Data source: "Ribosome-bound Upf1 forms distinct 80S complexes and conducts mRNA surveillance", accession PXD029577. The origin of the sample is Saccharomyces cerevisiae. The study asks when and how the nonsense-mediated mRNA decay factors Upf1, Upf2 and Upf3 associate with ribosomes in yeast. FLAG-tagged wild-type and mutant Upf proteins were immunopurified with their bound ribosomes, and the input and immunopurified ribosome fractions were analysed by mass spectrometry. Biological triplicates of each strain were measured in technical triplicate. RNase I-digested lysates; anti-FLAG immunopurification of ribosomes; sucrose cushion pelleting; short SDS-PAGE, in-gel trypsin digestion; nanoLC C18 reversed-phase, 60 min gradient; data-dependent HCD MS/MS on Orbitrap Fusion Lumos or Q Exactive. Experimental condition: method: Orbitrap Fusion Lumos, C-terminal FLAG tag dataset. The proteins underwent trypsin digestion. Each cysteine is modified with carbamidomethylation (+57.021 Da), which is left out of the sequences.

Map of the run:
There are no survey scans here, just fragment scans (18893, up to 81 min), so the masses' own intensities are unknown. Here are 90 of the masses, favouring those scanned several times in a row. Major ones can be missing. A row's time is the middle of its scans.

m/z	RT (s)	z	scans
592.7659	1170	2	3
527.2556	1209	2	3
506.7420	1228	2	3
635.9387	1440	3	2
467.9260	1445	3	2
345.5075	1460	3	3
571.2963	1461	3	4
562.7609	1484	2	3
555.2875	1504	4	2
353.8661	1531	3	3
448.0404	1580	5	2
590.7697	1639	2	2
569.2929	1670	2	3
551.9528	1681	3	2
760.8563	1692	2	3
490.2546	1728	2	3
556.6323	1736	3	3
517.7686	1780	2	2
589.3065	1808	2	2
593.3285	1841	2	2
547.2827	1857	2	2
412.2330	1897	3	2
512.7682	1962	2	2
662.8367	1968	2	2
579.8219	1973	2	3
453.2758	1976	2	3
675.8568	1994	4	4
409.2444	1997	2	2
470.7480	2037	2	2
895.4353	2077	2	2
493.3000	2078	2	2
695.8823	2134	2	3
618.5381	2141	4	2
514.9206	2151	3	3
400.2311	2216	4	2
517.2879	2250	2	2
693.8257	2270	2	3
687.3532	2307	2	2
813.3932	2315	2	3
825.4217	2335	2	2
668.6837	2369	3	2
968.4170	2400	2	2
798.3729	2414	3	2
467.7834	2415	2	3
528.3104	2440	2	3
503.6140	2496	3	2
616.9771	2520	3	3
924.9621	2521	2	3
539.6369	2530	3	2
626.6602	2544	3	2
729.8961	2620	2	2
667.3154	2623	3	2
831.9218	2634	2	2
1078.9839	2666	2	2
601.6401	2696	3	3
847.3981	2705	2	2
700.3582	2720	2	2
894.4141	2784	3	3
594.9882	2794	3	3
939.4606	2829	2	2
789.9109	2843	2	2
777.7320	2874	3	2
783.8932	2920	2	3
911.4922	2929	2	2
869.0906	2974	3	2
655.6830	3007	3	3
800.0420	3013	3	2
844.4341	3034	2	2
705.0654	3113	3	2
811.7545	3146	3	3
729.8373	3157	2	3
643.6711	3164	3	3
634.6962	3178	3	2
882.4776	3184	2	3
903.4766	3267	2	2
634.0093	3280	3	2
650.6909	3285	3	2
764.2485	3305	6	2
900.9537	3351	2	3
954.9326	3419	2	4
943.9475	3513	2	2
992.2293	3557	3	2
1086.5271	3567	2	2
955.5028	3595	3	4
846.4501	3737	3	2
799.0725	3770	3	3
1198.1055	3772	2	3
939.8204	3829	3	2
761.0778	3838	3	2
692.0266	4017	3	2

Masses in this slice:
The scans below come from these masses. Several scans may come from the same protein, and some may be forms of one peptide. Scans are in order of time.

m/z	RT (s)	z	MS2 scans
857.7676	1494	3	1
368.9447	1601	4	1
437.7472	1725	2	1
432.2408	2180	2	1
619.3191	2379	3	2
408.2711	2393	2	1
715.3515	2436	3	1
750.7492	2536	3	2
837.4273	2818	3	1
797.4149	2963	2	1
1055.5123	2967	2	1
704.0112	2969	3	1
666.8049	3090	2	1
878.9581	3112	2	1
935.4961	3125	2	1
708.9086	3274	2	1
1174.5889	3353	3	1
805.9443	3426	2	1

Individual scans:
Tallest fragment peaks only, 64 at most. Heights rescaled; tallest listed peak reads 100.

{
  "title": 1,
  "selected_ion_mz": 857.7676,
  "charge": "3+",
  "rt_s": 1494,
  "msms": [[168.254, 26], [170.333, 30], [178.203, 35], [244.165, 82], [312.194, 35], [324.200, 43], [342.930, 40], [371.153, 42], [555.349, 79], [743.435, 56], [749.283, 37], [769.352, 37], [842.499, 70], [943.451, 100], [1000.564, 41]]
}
Fragment annotation: [(244.165, "y2"), (312.194, "int(TPL)"), (371.153, "int(PTGD)"), (555.349, "y5"), (743.435, "y7"), (842.499, "y8"), (943.451, "b9"), (1000.564, "y10")]
Proposed sequence: KQQPTGDSTPSGTATNSAVSTPLTPK
Assignment confidence: 0.60
Lower-ranked matches: none
Source protein: CCR4-Not complex 3'-5'-exoribonuclease subunit Ccr4 (CCR4, P31384), if the peptide is right

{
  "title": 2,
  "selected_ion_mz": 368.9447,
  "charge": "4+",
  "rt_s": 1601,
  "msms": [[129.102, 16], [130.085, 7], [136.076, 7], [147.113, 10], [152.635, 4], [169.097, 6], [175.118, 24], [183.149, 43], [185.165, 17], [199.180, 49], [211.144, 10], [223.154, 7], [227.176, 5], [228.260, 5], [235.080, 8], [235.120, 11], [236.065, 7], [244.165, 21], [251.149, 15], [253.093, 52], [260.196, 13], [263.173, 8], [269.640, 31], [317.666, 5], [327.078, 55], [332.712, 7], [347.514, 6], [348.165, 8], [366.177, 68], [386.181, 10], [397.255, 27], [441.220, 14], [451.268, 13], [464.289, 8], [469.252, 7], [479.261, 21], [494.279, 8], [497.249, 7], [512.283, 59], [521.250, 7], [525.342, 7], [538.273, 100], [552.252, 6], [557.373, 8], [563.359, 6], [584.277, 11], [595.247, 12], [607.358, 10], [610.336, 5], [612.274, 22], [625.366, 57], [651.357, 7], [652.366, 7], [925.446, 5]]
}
Fragment annotation: [(175.118, "y1"), (269.640, "y4++"), (317.666, "y5-NH3++"), (386.181, "b3"), (441.220, "y3"), (497.249, "int(NRPE)"), (521.250, "y4-NH3"), (538.273, "y4"), (584.277, "a5"), (595.247, "b5-NH3"), (612.274, "b5"), (651.357, "y5")]
Proposed sequence: DNRPEIPLPHER
Assignment confidence: 0.99
Lower-ranked matches: none
Source protein: CCR4-Not complex 3'-5'-exoribonuclease subunit Ccr4 (CCR4, P31384)

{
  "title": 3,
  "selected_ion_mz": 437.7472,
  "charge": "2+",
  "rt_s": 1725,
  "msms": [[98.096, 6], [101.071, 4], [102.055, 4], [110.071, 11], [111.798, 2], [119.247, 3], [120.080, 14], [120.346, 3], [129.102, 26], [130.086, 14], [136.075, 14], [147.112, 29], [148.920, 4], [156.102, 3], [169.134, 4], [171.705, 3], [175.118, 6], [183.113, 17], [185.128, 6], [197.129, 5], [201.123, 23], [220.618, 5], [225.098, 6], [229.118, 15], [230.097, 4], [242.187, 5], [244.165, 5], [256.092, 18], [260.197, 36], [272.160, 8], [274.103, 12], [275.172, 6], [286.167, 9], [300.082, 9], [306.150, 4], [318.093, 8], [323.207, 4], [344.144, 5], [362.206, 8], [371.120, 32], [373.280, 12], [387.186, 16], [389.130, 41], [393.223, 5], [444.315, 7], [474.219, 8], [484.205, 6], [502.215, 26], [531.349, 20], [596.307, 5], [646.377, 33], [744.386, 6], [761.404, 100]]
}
Fragment annotation: [(129.102, "y1-H2O"), (130.086, "y1-NH3"), (147.112, "y1"), (185.128, "int(AL)"), (201.123, "a2"), (229.118, "b2"), (242.187, "y2-H2O"), (256.092, "int(DSA-H2O)"), (260.197, "y2"), (272.160, "int(SAL)"), (274.103, "int(DSA)"), (300.082, "int(DDS-H2O)"), (318.093, "int(DDS)"), (344.144, "b3"), (373.280, "y3"), (387.186, "int(DSAL)"), (389.130, "int(DDSA)"), (444.315, "y4"), (474.219, "a5"), (484.205, "b5-H2O"), (502.215, "b5"), (531.349, "y5"), (646.377, "y6"), (761.404, "y7")]
Proposed sequence: IDDSALLK
Assignment confidence: 0.99
Lower-ranked matches: none
Source protein: Phosphatidylinositol 4-kinase STT4 (STT4, P37297)

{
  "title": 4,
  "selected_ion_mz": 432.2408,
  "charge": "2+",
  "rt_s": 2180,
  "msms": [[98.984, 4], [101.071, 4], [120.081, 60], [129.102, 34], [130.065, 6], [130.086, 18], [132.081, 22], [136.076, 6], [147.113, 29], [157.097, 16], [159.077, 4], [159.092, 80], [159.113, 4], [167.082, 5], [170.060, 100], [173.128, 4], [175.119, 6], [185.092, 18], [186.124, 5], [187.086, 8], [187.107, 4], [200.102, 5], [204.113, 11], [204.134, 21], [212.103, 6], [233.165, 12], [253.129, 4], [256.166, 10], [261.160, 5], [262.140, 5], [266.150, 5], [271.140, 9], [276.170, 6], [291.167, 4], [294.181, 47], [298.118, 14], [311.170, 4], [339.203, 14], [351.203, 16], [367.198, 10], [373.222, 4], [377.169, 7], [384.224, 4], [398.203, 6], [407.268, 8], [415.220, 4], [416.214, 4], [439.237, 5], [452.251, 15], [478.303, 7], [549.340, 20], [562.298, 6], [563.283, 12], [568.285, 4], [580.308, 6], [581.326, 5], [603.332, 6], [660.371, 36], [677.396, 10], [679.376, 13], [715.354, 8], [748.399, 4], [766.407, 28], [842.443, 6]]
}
Fragment annotation: [(101.071, "Imm-Q"), (120.081, "Imm-F"), (129.102, "y1-H2O"), (130.086, "y1-NH3"), (147.113, "y1"), (159.092, "Imm-W"), (256.166, "int(AAI)"), (271.140, "int(QAA)"), (276.170, "y2-H2O"), (294.181, "y2"), (298.118, "b2-NH3"), (339.203, "y6++"), (384.224, "int(QAAI)"), (407.268, "y3"), (478.303, "y4"), (549.340, "y5"), (660.371, "y6-NH3"), (677.396, "y6")]
Proposed sequence: WQAAIFK
Assignment confidence: 0.99
Lower-ranked matches: none
Source protein: Phosphatidylinositol 4-kinase STT4 (STT4, P37297)

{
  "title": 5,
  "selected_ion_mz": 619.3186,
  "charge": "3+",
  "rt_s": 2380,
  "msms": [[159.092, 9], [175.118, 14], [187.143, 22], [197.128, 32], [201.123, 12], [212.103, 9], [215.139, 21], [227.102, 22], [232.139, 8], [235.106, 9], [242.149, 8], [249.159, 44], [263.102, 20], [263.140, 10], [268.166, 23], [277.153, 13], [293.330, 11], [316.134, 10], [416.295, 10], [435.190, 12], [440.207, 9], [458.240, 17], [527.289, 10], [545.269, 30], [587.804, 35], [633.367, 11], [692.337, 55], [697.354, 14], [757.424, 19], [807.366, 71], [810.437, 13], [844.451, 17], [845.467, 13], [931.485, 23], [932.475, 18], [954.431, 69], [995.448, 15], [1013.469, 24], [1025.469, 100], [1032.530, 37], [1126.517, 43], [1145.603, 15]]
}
Fragment annotation: [(175.118, "y1"), (249.159, "a2"), (277.153, "b2"), (416.295, "y3"), (757.424, "y6"), (844.451, "y7"), (931.485, "y8"), (1032.530, "y9"), (1145.603, "y10")]
Proposed sequence: YLFDTAITSSPEDIKR
Assignment confidence: 0.99
Lower-ranked matches: none
Source protein: Phosphatidylinositol 4-kinase STT4 (STT4, P37297)
Likely also present: ITAFDFSPEGR [z=2] - b2 215.139, y2 232.139, y5 545.269, y6 692.337, y7 807.366, y8 954.431, y9 1025.469, y10 1126.517

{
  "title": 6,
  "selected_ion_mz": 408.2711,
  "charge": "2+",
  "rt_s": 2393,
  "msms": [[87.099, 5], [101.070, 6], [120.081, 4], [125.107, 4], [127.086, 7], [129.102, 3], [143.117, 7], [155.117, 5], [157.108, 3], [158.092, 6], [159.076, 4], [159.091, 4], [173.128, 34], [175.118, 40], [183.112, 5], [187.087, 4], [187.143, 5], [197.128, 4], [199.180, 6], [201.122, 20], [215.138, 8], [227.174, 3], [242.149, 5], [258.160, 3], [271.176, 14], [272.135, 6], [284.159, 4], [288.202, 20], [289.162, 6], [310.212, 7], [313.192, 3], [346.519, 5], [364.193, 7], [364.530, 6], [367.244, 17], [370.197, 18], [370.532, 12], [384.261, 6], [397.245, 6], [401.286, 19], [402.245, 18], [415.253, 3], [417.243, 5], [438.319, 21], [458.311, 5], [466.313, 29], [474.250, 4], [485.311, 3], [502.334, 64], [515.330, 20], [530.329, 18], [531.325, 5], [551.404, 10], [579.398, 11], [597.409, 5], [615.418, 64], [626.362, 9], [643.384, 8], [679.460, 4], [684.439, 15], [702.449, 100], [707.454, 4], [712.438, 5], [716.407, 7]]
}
Fragment annotation: [(157.108, "y1-H2O"), (158.092, "y1-NH3"), (173.128, "a2"), (175.118, "y1"), (183.112, "b2-H2O"), (187.143, "int(LT-CO)"), (197.128, "int(LT-H2O)"), (199.180, "int(LI-CO)"), (201.122, "b2"), (215.138, "int(LT)"), (227.174, "int(LI)"), (271.176, "y2-NH3"), (288.202, "y2"), (384.261, "y3-NH3"), (397.245, "b4-H2O"), (401.286, "y3"), (415.253, "b4"), (485.311, "y4-NH3"), (502.334, "y4"), (597.409, "y5-H2O"), (615.418, "y5"), (684.439, "y6-H2O"), (702.449, "y6")]
Proposed sequence: LSLTLIR
Assignment confidence: 0.99
Lower-ranked matches: none
Source protein: Phosphatidylinositol 4-kinase STT4 (STT4, P37297)

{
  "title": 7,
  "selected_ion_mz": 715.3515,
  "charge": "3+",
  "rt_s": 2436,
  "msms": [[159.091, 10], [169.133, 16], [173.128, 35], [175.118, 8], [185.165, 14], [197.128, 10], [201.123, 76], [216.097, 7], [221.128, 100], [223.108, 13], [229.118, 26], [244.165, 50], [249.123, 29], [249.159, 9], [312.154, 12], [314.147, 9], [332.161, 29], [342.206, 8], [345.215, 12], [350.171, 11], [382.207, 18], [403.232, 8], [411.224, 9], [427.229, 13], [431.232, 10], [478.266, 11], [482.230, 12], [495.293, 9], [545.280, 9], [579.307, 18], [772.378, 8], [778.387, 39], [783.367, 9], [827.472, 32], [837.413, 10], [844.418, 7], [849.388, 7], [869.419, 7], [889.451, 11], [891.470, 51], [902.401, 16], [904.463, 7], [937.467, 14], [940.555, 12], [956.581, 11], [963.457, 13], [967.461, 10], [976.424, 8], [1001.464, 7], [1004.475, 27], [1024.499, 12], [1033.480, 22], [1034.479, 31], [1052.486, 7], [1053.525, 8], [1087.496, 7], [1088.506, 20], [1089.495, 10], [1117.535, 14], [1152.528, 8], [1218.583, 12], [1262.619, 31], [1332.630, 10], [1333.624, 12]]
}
Fragment annotation: [(221.128, "a2"), (244.165, "y2"), (249.123, "b2"), (332.161, "b3-H2O"), (345.215, "y3"), (350.171, "b3"), (431.232, "b4-H2O"), (579.307, "y5"), (783.367, "b13++"), (844.418, "y7"), (1004.475, "y8"), (1117.535, "y9"), (1218.583, "y10"), (1332.630, "y11"), (1333.624, "y11 isotope")]
Proposed sequence: TFTVLSYNTLCQHYATPK
Assignment confidence: 0.99
Lower-ranked matches: none
Source protein: CCR4-Not complex 3'-5'-exoribonuclease subunit Ccr4 (CCR4, P31384)

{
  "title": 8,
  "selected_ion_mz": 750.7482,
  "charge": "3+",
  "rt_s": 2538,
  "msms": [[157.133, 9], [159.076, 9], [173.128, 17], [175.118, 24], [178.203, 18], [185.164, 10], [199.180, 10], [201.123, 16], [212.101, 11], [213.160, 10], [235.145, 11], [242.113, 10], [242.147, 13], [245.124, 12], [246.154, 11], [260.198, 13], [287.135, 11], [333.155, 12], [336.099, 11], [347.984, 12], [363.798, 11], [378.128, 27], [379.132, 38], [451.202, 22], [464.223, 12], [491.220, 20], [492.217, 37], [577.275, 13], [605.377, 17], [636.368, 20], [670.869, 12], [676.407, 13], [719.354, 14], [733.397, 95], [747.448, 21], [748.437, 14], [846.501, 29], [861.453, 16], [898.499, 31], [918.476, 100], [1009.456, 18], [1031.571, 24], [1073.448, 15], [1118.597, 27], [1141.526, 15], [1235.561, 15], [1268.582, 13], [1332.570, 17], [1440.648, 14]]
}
Fragment annotation: [(175.118, "y1"), (242.147, "b2"), (246.154, "y2"), (287.135, "int(SAQ)"), (605.377, "b5"), (676.407, "b6"), (733.397, "y6"), (747.448, "b7"), (861.453, "y7"), (918.476, "y8"), (1031.571, "y9"), (1118.597, "y10")]
Proposed sequence: LQLHLAAVSAQSLGQPNIYAR
Assignment confidence: 0.99
Lower-ranked matches: none
Source protein: CCR4-Not complex 3'-5'-exoribonuclease subunit Ccr4 (CCR4, P31384)

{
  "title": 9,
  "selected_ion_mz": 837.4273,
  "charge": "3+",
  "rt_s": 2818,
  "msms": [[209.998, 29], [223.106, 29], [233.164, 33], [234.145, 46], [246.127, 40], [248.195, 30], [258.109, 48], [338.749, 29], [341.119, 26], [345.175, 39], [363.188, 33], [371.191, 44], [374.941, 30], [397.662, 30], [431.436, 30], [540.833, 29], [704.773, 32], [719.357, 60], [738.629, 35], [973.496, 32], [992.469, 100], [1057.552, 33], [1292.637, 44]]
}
Fragment annotation: [(234.145, "y2"), (345.175, "y3-H2O"), (363.188, "y3"), (371.191, "int(EQI)"), (719.357, "y6"), (992.469, "y8"), (1292.637, "b11")]
Proposed sequence: LKEQILSYDSDLLCLQEVESK
Assignment confidence: 0.90
Lower-ranked matches: none
Source protein: CCR4-Not complex 3'-5'-exoribonuclease subunit Ccr4 (CCR4, P31384)

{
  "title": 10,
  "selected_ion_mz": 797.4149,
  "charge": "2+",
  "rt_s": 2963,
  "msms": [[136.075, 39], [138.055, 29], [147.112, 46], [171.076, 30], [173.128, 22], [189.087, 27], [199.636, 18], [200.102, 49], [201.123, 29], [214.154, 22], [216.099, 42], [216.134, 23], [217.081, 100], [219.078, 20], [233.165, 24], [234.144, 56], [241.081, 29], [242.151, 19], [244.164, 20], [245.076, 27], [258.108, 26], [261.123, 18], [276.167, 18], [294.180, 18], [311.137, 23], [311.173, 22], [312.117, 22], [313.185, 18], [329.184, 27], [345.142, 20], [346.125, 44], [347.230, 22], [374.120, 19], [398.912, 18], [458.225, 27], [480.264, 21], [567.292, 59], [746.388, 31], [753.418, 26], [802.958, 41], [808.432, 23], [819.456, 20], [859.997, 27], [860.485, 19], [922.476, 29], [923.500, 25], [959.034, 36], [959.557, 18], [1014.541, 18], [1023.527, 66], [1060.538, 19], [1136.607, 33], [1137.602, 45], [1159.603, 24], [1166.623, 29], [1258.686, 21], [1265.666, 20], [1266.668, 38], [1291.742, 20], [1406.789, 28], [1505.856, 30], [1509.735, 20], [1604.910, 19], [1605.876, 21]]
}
Fragment annotation: [(147.112, "y1"), (173.128, "a2"), (201.123, "b2"), (242.151, "int(GAL)"), (294.180, "y2"), (311.173, "b3-H2O"), (329.184, "b3"), (345.142, "int(SQE)"), (458.225, "b4"), (480.264, "y3"), (567.292, "y4"), (808.432, "y7"), (922.476, "y8"), (1023.527, "y9"), (1136.607, "y10"), (1137.602, "y10 isotope"), (1265.666, "y11")]
Proposed sequence: LSQEITNGALSWFK
Assignment confidence: 0.99
Lower-ranked matches: none
Source protein: Phosphatidylinositol 4-kinase STT4 (STT4, P37297)

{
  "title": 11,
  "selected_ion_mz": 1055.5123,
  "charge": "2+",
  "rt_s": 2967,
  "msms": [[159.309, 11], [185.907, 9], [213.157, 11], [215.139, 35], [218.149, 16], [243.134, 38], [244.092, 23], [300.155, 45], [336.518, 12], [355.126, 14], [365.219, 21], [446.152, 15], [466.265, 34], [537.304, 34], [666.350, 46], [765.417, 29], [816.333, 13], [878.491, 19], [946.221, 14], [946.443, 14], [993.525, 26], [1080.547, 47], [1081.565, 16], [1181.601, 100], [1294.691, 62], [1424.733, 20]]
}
Fragment annotation: [(215.139, "a2"), (218.149, "y2"), (243.134, "b2"), (244.092, "int(NE)"), (300.155, "b3"), (365.219, "y3"), (446.152, "int(DSNE)"), (466.265, "y4"), (537.304, "y5"), (666.350, "y6"), (765.417, "y7"), (816.333, "b8"), (878.491, "y8"), (993.525, "y9"), (1080.547, "y10"), (1181.601, "y11"), (1294.691, "y12")]
Proposed sequence: IEGADSNELTSDIVEATFAK
Assignment confidence: 0.99
Lower-ranked matches: none
Source protein: Phosphatidylinositol 4-kinase STT4 (STT4, P37297)

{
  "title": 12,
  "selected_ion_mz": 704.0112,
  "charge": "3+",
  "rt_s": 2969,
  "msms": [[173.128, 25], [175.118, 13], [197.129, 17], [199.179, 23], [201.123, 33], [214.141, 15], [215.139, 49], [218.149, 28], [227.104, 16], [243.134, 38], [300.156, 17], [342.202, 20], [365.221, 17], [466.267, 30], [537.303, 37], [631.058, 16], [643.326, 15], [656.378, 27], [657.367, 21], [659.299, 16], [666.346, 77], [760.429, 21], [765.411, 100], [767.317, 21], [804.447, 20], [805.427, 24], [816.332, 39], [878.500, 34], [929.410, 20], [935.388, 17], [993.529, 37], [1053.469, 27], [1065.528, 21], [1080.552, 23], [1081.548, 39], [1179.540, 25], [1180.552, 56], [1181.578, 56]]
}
The same neutral mass as scan 11, in a different charge state and at about the same time. Recurring here: that scan's y3, y4, y5, y6, y7, y8, y9 and y10.
Fragment annotation: [(201.123, "y2-NH3"), (215.139, "a2"), (218.149, "y2"), (243.134, "b2"), (300.156, "b3"), (342.202, "int(IVE)"), (365.221, "y3"), (466.267, "y4"), (537.303, "y5"), (666.346, "y6"), (765.411, "y7"), (816.332, "b8"), (878.500, "y8"), (929.410, "b9"), (993.529, "y9"), (1080.552, "y10")]
Proposed sequence: IEGADSNELTSDIVEATFAK
Assignment confidence: 0.99
Lower-ranked matches: none
Source protein: Phosphatidylinositol 4-kinase STT4 (STT4, P37297)

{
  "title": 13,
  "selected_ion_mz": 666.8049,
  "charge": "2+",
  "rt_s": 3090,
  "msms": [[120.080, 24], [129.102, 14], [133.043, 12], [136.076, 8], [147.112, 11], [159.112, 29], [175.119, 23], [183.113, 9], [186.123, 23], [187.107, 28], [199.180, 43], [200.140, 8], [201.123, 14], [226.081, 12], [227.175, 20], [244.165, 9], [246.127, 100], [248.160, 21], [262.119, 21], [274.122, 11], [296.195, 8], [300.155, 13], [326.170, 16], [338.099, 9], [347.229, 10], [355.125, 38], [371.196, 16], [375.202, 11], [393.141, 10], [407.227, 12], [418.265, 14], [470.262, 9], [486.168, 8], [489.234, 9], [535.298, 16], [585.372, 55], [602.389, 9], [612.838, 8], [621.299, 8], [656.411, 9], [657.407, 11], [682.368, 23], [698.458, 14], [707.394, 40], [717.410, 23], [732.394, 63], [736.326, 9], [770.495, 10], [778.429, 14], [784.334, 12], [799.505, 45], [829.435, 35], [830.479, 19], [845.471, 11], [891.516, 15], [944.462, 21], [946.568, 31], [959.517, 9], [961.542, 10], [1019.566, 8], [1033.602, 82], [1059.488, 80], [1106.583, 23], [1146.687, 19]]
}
Fragment annotation: [(120.080, "Imm-F"), (133.043, "a1"), (175.119, "y1"), (246.127, "a2"), (274.122, "b2"), (486.168, "b4-H2O"), (535.298, "y4"), (682.368, "y5"), (829.435, "y6"), (944.462, "y7"), (1059.488, "y8")]
Proposed sequence: CIDDFFFNVR
Assignment confidence: 0.99
Lower-ranked matches: none
Source protein: Phosphatidylinositol 4-kinase STT4 (STT4, P37297)
Likely also present: SVISFTLPVITR [z=2] - b2 187.107, y5 585.372, y6 698.458, y7 799.505, b8 845.471, y8 946.568, y9 1033.602, y10 1146.687

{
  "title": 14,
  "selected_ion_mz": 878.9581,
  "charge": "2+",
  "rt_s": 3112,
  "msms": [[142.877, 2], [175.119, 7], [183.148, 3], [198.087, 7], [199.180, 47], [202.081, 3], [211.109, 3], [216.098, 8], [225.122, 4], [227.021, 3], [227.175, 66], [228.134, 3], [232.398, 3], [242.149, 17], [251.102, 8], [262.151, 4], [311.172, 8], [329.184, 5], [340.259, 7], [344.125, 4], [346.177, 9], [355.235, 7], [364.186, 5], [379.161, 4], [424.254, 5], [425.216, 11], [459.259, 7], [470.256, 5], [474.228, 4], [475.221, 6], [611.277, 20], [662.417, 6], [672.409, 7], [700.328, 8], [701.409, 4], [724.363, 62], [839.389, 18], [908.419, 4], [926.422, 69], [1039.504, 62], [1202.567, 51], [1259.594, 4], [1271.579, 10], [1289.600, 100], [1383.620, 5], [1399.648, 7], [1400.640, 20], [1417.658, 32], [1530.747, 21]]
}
Fragment annotation: [(175.119, "y1"), (198.087, "int(QS-H2O)"), (199.180, "a2"), (216.098, "int(QS)"), (227.175, "b2"), (242.149, "int(LQ)"), (251.102, "int(SY)"), (262.151, "y2"), (311.172, "int(LQS-H2O)"), (329.184, "int(LQS)"), (340.259, "b3"), (346.177, "int(SYI-H2O)"), (355.235, "int(LLQ)"), (364.186, "int(SYI)"), (379.161, "int(QSY)"), (425.216, "y3"), (611.277, "y5"), (700.328, "y12-H2O++"), (724.363, "y6"), (839.389, "y7"), (926.422, "y8"), (1039.504, "y9"), (1202.567, "y10"), (1271.579, "y11-H2O"), (1289.600, "y11"), (1399.648, "y12-H2O"), (1400.640, "y12-NH3"), (1417.658, "y12"), (1530.747, "y13")]
Proposed sequence: ILLQSYISDLGEYSR
Assignment confidence: 0.99
Lower-ranked matches: none
Source protein: Phosphatidylinositol 4-kinase STT4 (STT4, P37297)

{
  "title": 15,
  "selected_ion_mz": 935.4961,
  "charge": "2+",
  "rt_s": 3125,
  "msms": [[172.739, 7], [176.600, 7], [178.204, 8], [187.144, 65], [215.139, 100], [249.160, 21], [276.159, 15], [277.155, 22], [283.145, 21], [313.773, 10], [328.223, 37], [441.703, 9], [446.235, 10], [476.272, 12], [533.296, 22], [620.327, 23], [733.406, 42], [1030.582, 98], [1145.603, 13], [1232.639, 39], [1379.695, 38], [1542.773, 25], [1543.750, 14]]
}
Fragment annotation: [(187.144, "a2"), (215.139, "b2"), (249.160, "int(LY-CO)"), (276.159, "y2"), (277.155, "int(LY)"), (328.223, "b3"), (476.272, "y4"), (533.296, "y5"), (620.327, "y6"), (733.406, "y7"), (1030.582, "y10"), (1145.603, "y11"), (1232.639, "y12"), (1379.695, "y13"), (1542.773, "y14")]
Proposed sequence: TLLYFSDPSILSGSIEK
Assignment confidence: 0.99
Lower-ranked matches: none
Source protein: Phosphatidylinositol 4-kinase STT4 (STT4, P37297)

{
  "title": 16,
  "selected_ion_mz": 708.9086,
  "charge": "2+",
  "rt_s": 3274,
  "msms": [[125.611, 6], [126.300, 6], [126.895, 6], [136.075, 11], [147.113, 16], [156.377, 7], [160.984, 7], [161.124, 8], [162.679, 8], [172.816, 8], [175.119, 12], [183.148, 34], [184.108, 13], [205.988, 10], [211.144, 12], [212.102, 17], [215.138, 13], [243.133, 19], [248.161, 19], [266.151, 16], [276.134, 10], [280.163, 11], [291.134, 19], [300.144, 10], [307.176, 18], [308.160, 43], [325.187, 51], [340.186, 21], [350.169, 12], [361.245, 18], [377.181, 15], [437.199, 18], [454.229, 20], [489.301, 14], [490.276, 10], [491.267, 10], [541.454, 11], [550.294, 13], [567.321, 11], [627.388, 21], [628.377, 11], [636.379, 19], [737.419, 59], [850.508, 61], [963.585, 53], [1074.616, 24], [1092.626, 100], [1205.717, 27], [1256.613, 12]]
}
Fragment annotation: [(147.113, "y1"), (183.148, "int(PI-CO)"), (184.108, "a2"), (211.144, "int(PI)"), (212.102, "b2"), (215.138, "int(LT)"), (243.133, "int(IE)"), (248.161, "y2"), (276.134, "int(FQ)"), (307.176, "b3-H2O"), (308.160, "b3-NH3"), (325.187, "b3"), (340.186, "int(PIE)"), (361.245, "y3"), (377.181, "int(TFQ)"), (437.199, "b4-NH3"), (454.229, "b4"), (489.301, "y4"), (550.294, "b5-NH3"), (567.321, "b5"), (636.379, "y5"), (737.419, "y6"), (850.508, "y7"), (963.585, "y8"), (1074.616, "y9-H2O"), (1092.626, "y9"), (1205.717, "y10")]
Proposed sequence: NPIELLTFQLTK
Assignment confidence: 0.99
Lower-ranked matches: none
Source protein: Phosphatidylinositol 4-kinase STT4 (STT4, P37297)

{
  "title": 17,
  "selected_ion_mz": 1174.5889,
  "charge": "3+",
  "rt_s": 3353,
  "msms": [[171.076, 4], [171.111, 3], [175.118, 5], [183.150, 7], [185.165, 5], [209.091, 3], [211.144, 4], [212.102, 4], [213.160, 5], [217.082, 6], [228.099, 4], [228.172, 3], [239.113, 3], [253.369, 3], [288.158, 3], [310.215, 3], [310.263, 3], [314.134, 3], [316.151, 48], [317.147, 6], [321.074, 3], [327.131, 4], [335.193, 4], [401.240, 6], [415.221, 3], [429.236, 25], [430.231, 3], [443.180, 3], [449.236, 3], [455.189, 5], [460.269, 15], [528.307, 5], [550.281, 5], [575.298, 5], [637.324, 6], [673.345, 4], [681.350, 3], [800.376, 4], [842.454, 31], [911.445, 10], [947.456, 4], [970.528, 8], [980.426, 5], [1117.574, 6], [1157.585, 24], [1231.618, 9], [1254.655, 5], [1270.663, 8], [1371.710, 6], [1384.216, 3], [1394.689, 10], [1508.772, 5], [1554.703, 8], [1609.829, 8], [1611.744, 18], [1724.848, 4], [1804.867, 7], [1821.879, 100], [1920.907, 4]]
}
Fragment annotation: [(317.147, "int(TNT)"), (327.131, "int(PND)"), (335.193, "y3"), (430.231, "b5"), (449.236, "y4"), (455.189, "int(PNDQ)"), (550.281, "y5"), (637.324, "y6"), (800.376, "y7"), (947.456, "y8"), (980.426, "b10-H2O"), (1157.585, "y10"), (1231.618, "b24++"), (1270.663, "y11"), (1371.710, "y12"), (1508.772, "y13"), (1554.703, "b16-NH3"), (1609.829, "y14")]
Proposed sequence: LSTGAPNDQNSNGTTLDLITHTLPIFYSTNTSK
Assignment confidence: 0.90
Lower-ranked matches: none
Source protein: Phosphatidylinositol 4-kinase STT4 (STT4, P37297)

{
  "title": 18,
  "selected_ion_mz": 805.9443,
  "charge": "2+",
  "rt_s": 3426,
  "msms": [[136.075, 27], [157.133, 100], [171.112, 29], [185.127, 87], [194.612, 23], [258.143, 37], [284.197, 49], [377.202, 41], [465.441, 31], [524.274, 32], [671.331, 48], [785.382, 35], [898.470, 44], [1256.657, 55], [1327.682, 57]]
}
Fragment annotation: [(157.133, "a2"), (171.112, "int(VA)"), (185.127, "b2"), (258.143, "y2-H2O"), (284.197, "b3"), (377.202, "y3"), (524.274, "y4"), (671.331, "y5"), (785.382, "y6"), (898.470, "y7"), (1256.657, "y11"), (1327.682, "y12")]
Proposed sequence: AIVASASLLNFFTEK
Assignment confidence: 0.99
Lower-ranked matches: none
Source protein: Phosphatidylinositol 4-kinase STT4 (STT4, P37297)

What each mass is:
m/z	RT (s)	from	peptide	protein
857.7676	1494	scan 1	KQQPTGDSTPSGTATNSAVSTPLTPK (uncertain)	CCR4, if the peptide is right
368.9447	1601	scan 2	DNRPEIPLPHER	CCR4
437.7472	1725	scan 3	IDDSALLK	STT4
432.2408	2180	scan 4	WQAAIFK	STT4
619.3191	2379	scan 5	YLFDTAITSSPEDIKR	STT4
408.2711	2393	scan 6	LSLTLIR	STT4
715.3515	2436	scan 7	TFTVLSYNTLCQHYATPK	CCR4
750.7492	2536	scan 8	LQLHLAAVSAQSLGQPNIYAR	CCR4
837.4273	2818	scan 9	LKEQILSYDSDLLCLQEVESK	CCR4
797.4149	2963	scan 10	LSQEITNGALSWFK	STT4
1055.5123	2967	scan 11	IEGADSNELTSDIVEATFAK	STT4
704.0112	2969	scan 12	IEGADSNELTSDIVEATFAK	STT4
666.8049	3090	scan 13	CIDDFFFNVR	STT4
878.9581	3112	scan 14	ILLQSYISDLGEYSR	STT4
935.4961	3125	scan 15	TLLYFSDPSILSGSIEK	STT4
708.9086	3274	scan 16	NPIELLTFQLTK	STT4
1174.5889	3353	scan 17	LSTGAPNDQNSNGTTLDLITHTLPIFYSTNTSK	STT4
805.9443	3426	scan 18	AIVASASLLNFFTEK	STT4

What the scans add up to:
- Scans 2, 7, 8 and 9: 4 peptides of CCR4-Not complex 3'-5'-exoribonuclease subunit Ccr4 (CCR4, P31384). These scans cover residues 159-179, 460-471, 504-521 and 540-560 of its 837 residues. Scan 1 may belong here too.
- Scans 3, 4, 5, 6, 10, 11, 12, 13, 14, 15, 16, 17 and 18: 12 peptides of Phosphatidylinositol 4-kinase STT4 (STT4, P37297). These scans cover residues 24-56, 119-130, 290-299, 385-406, 599-606, 808-824, 971-985, 1037-1052, 1266-1279, 1346-1365 and 1641-1647 of its 1900 residues.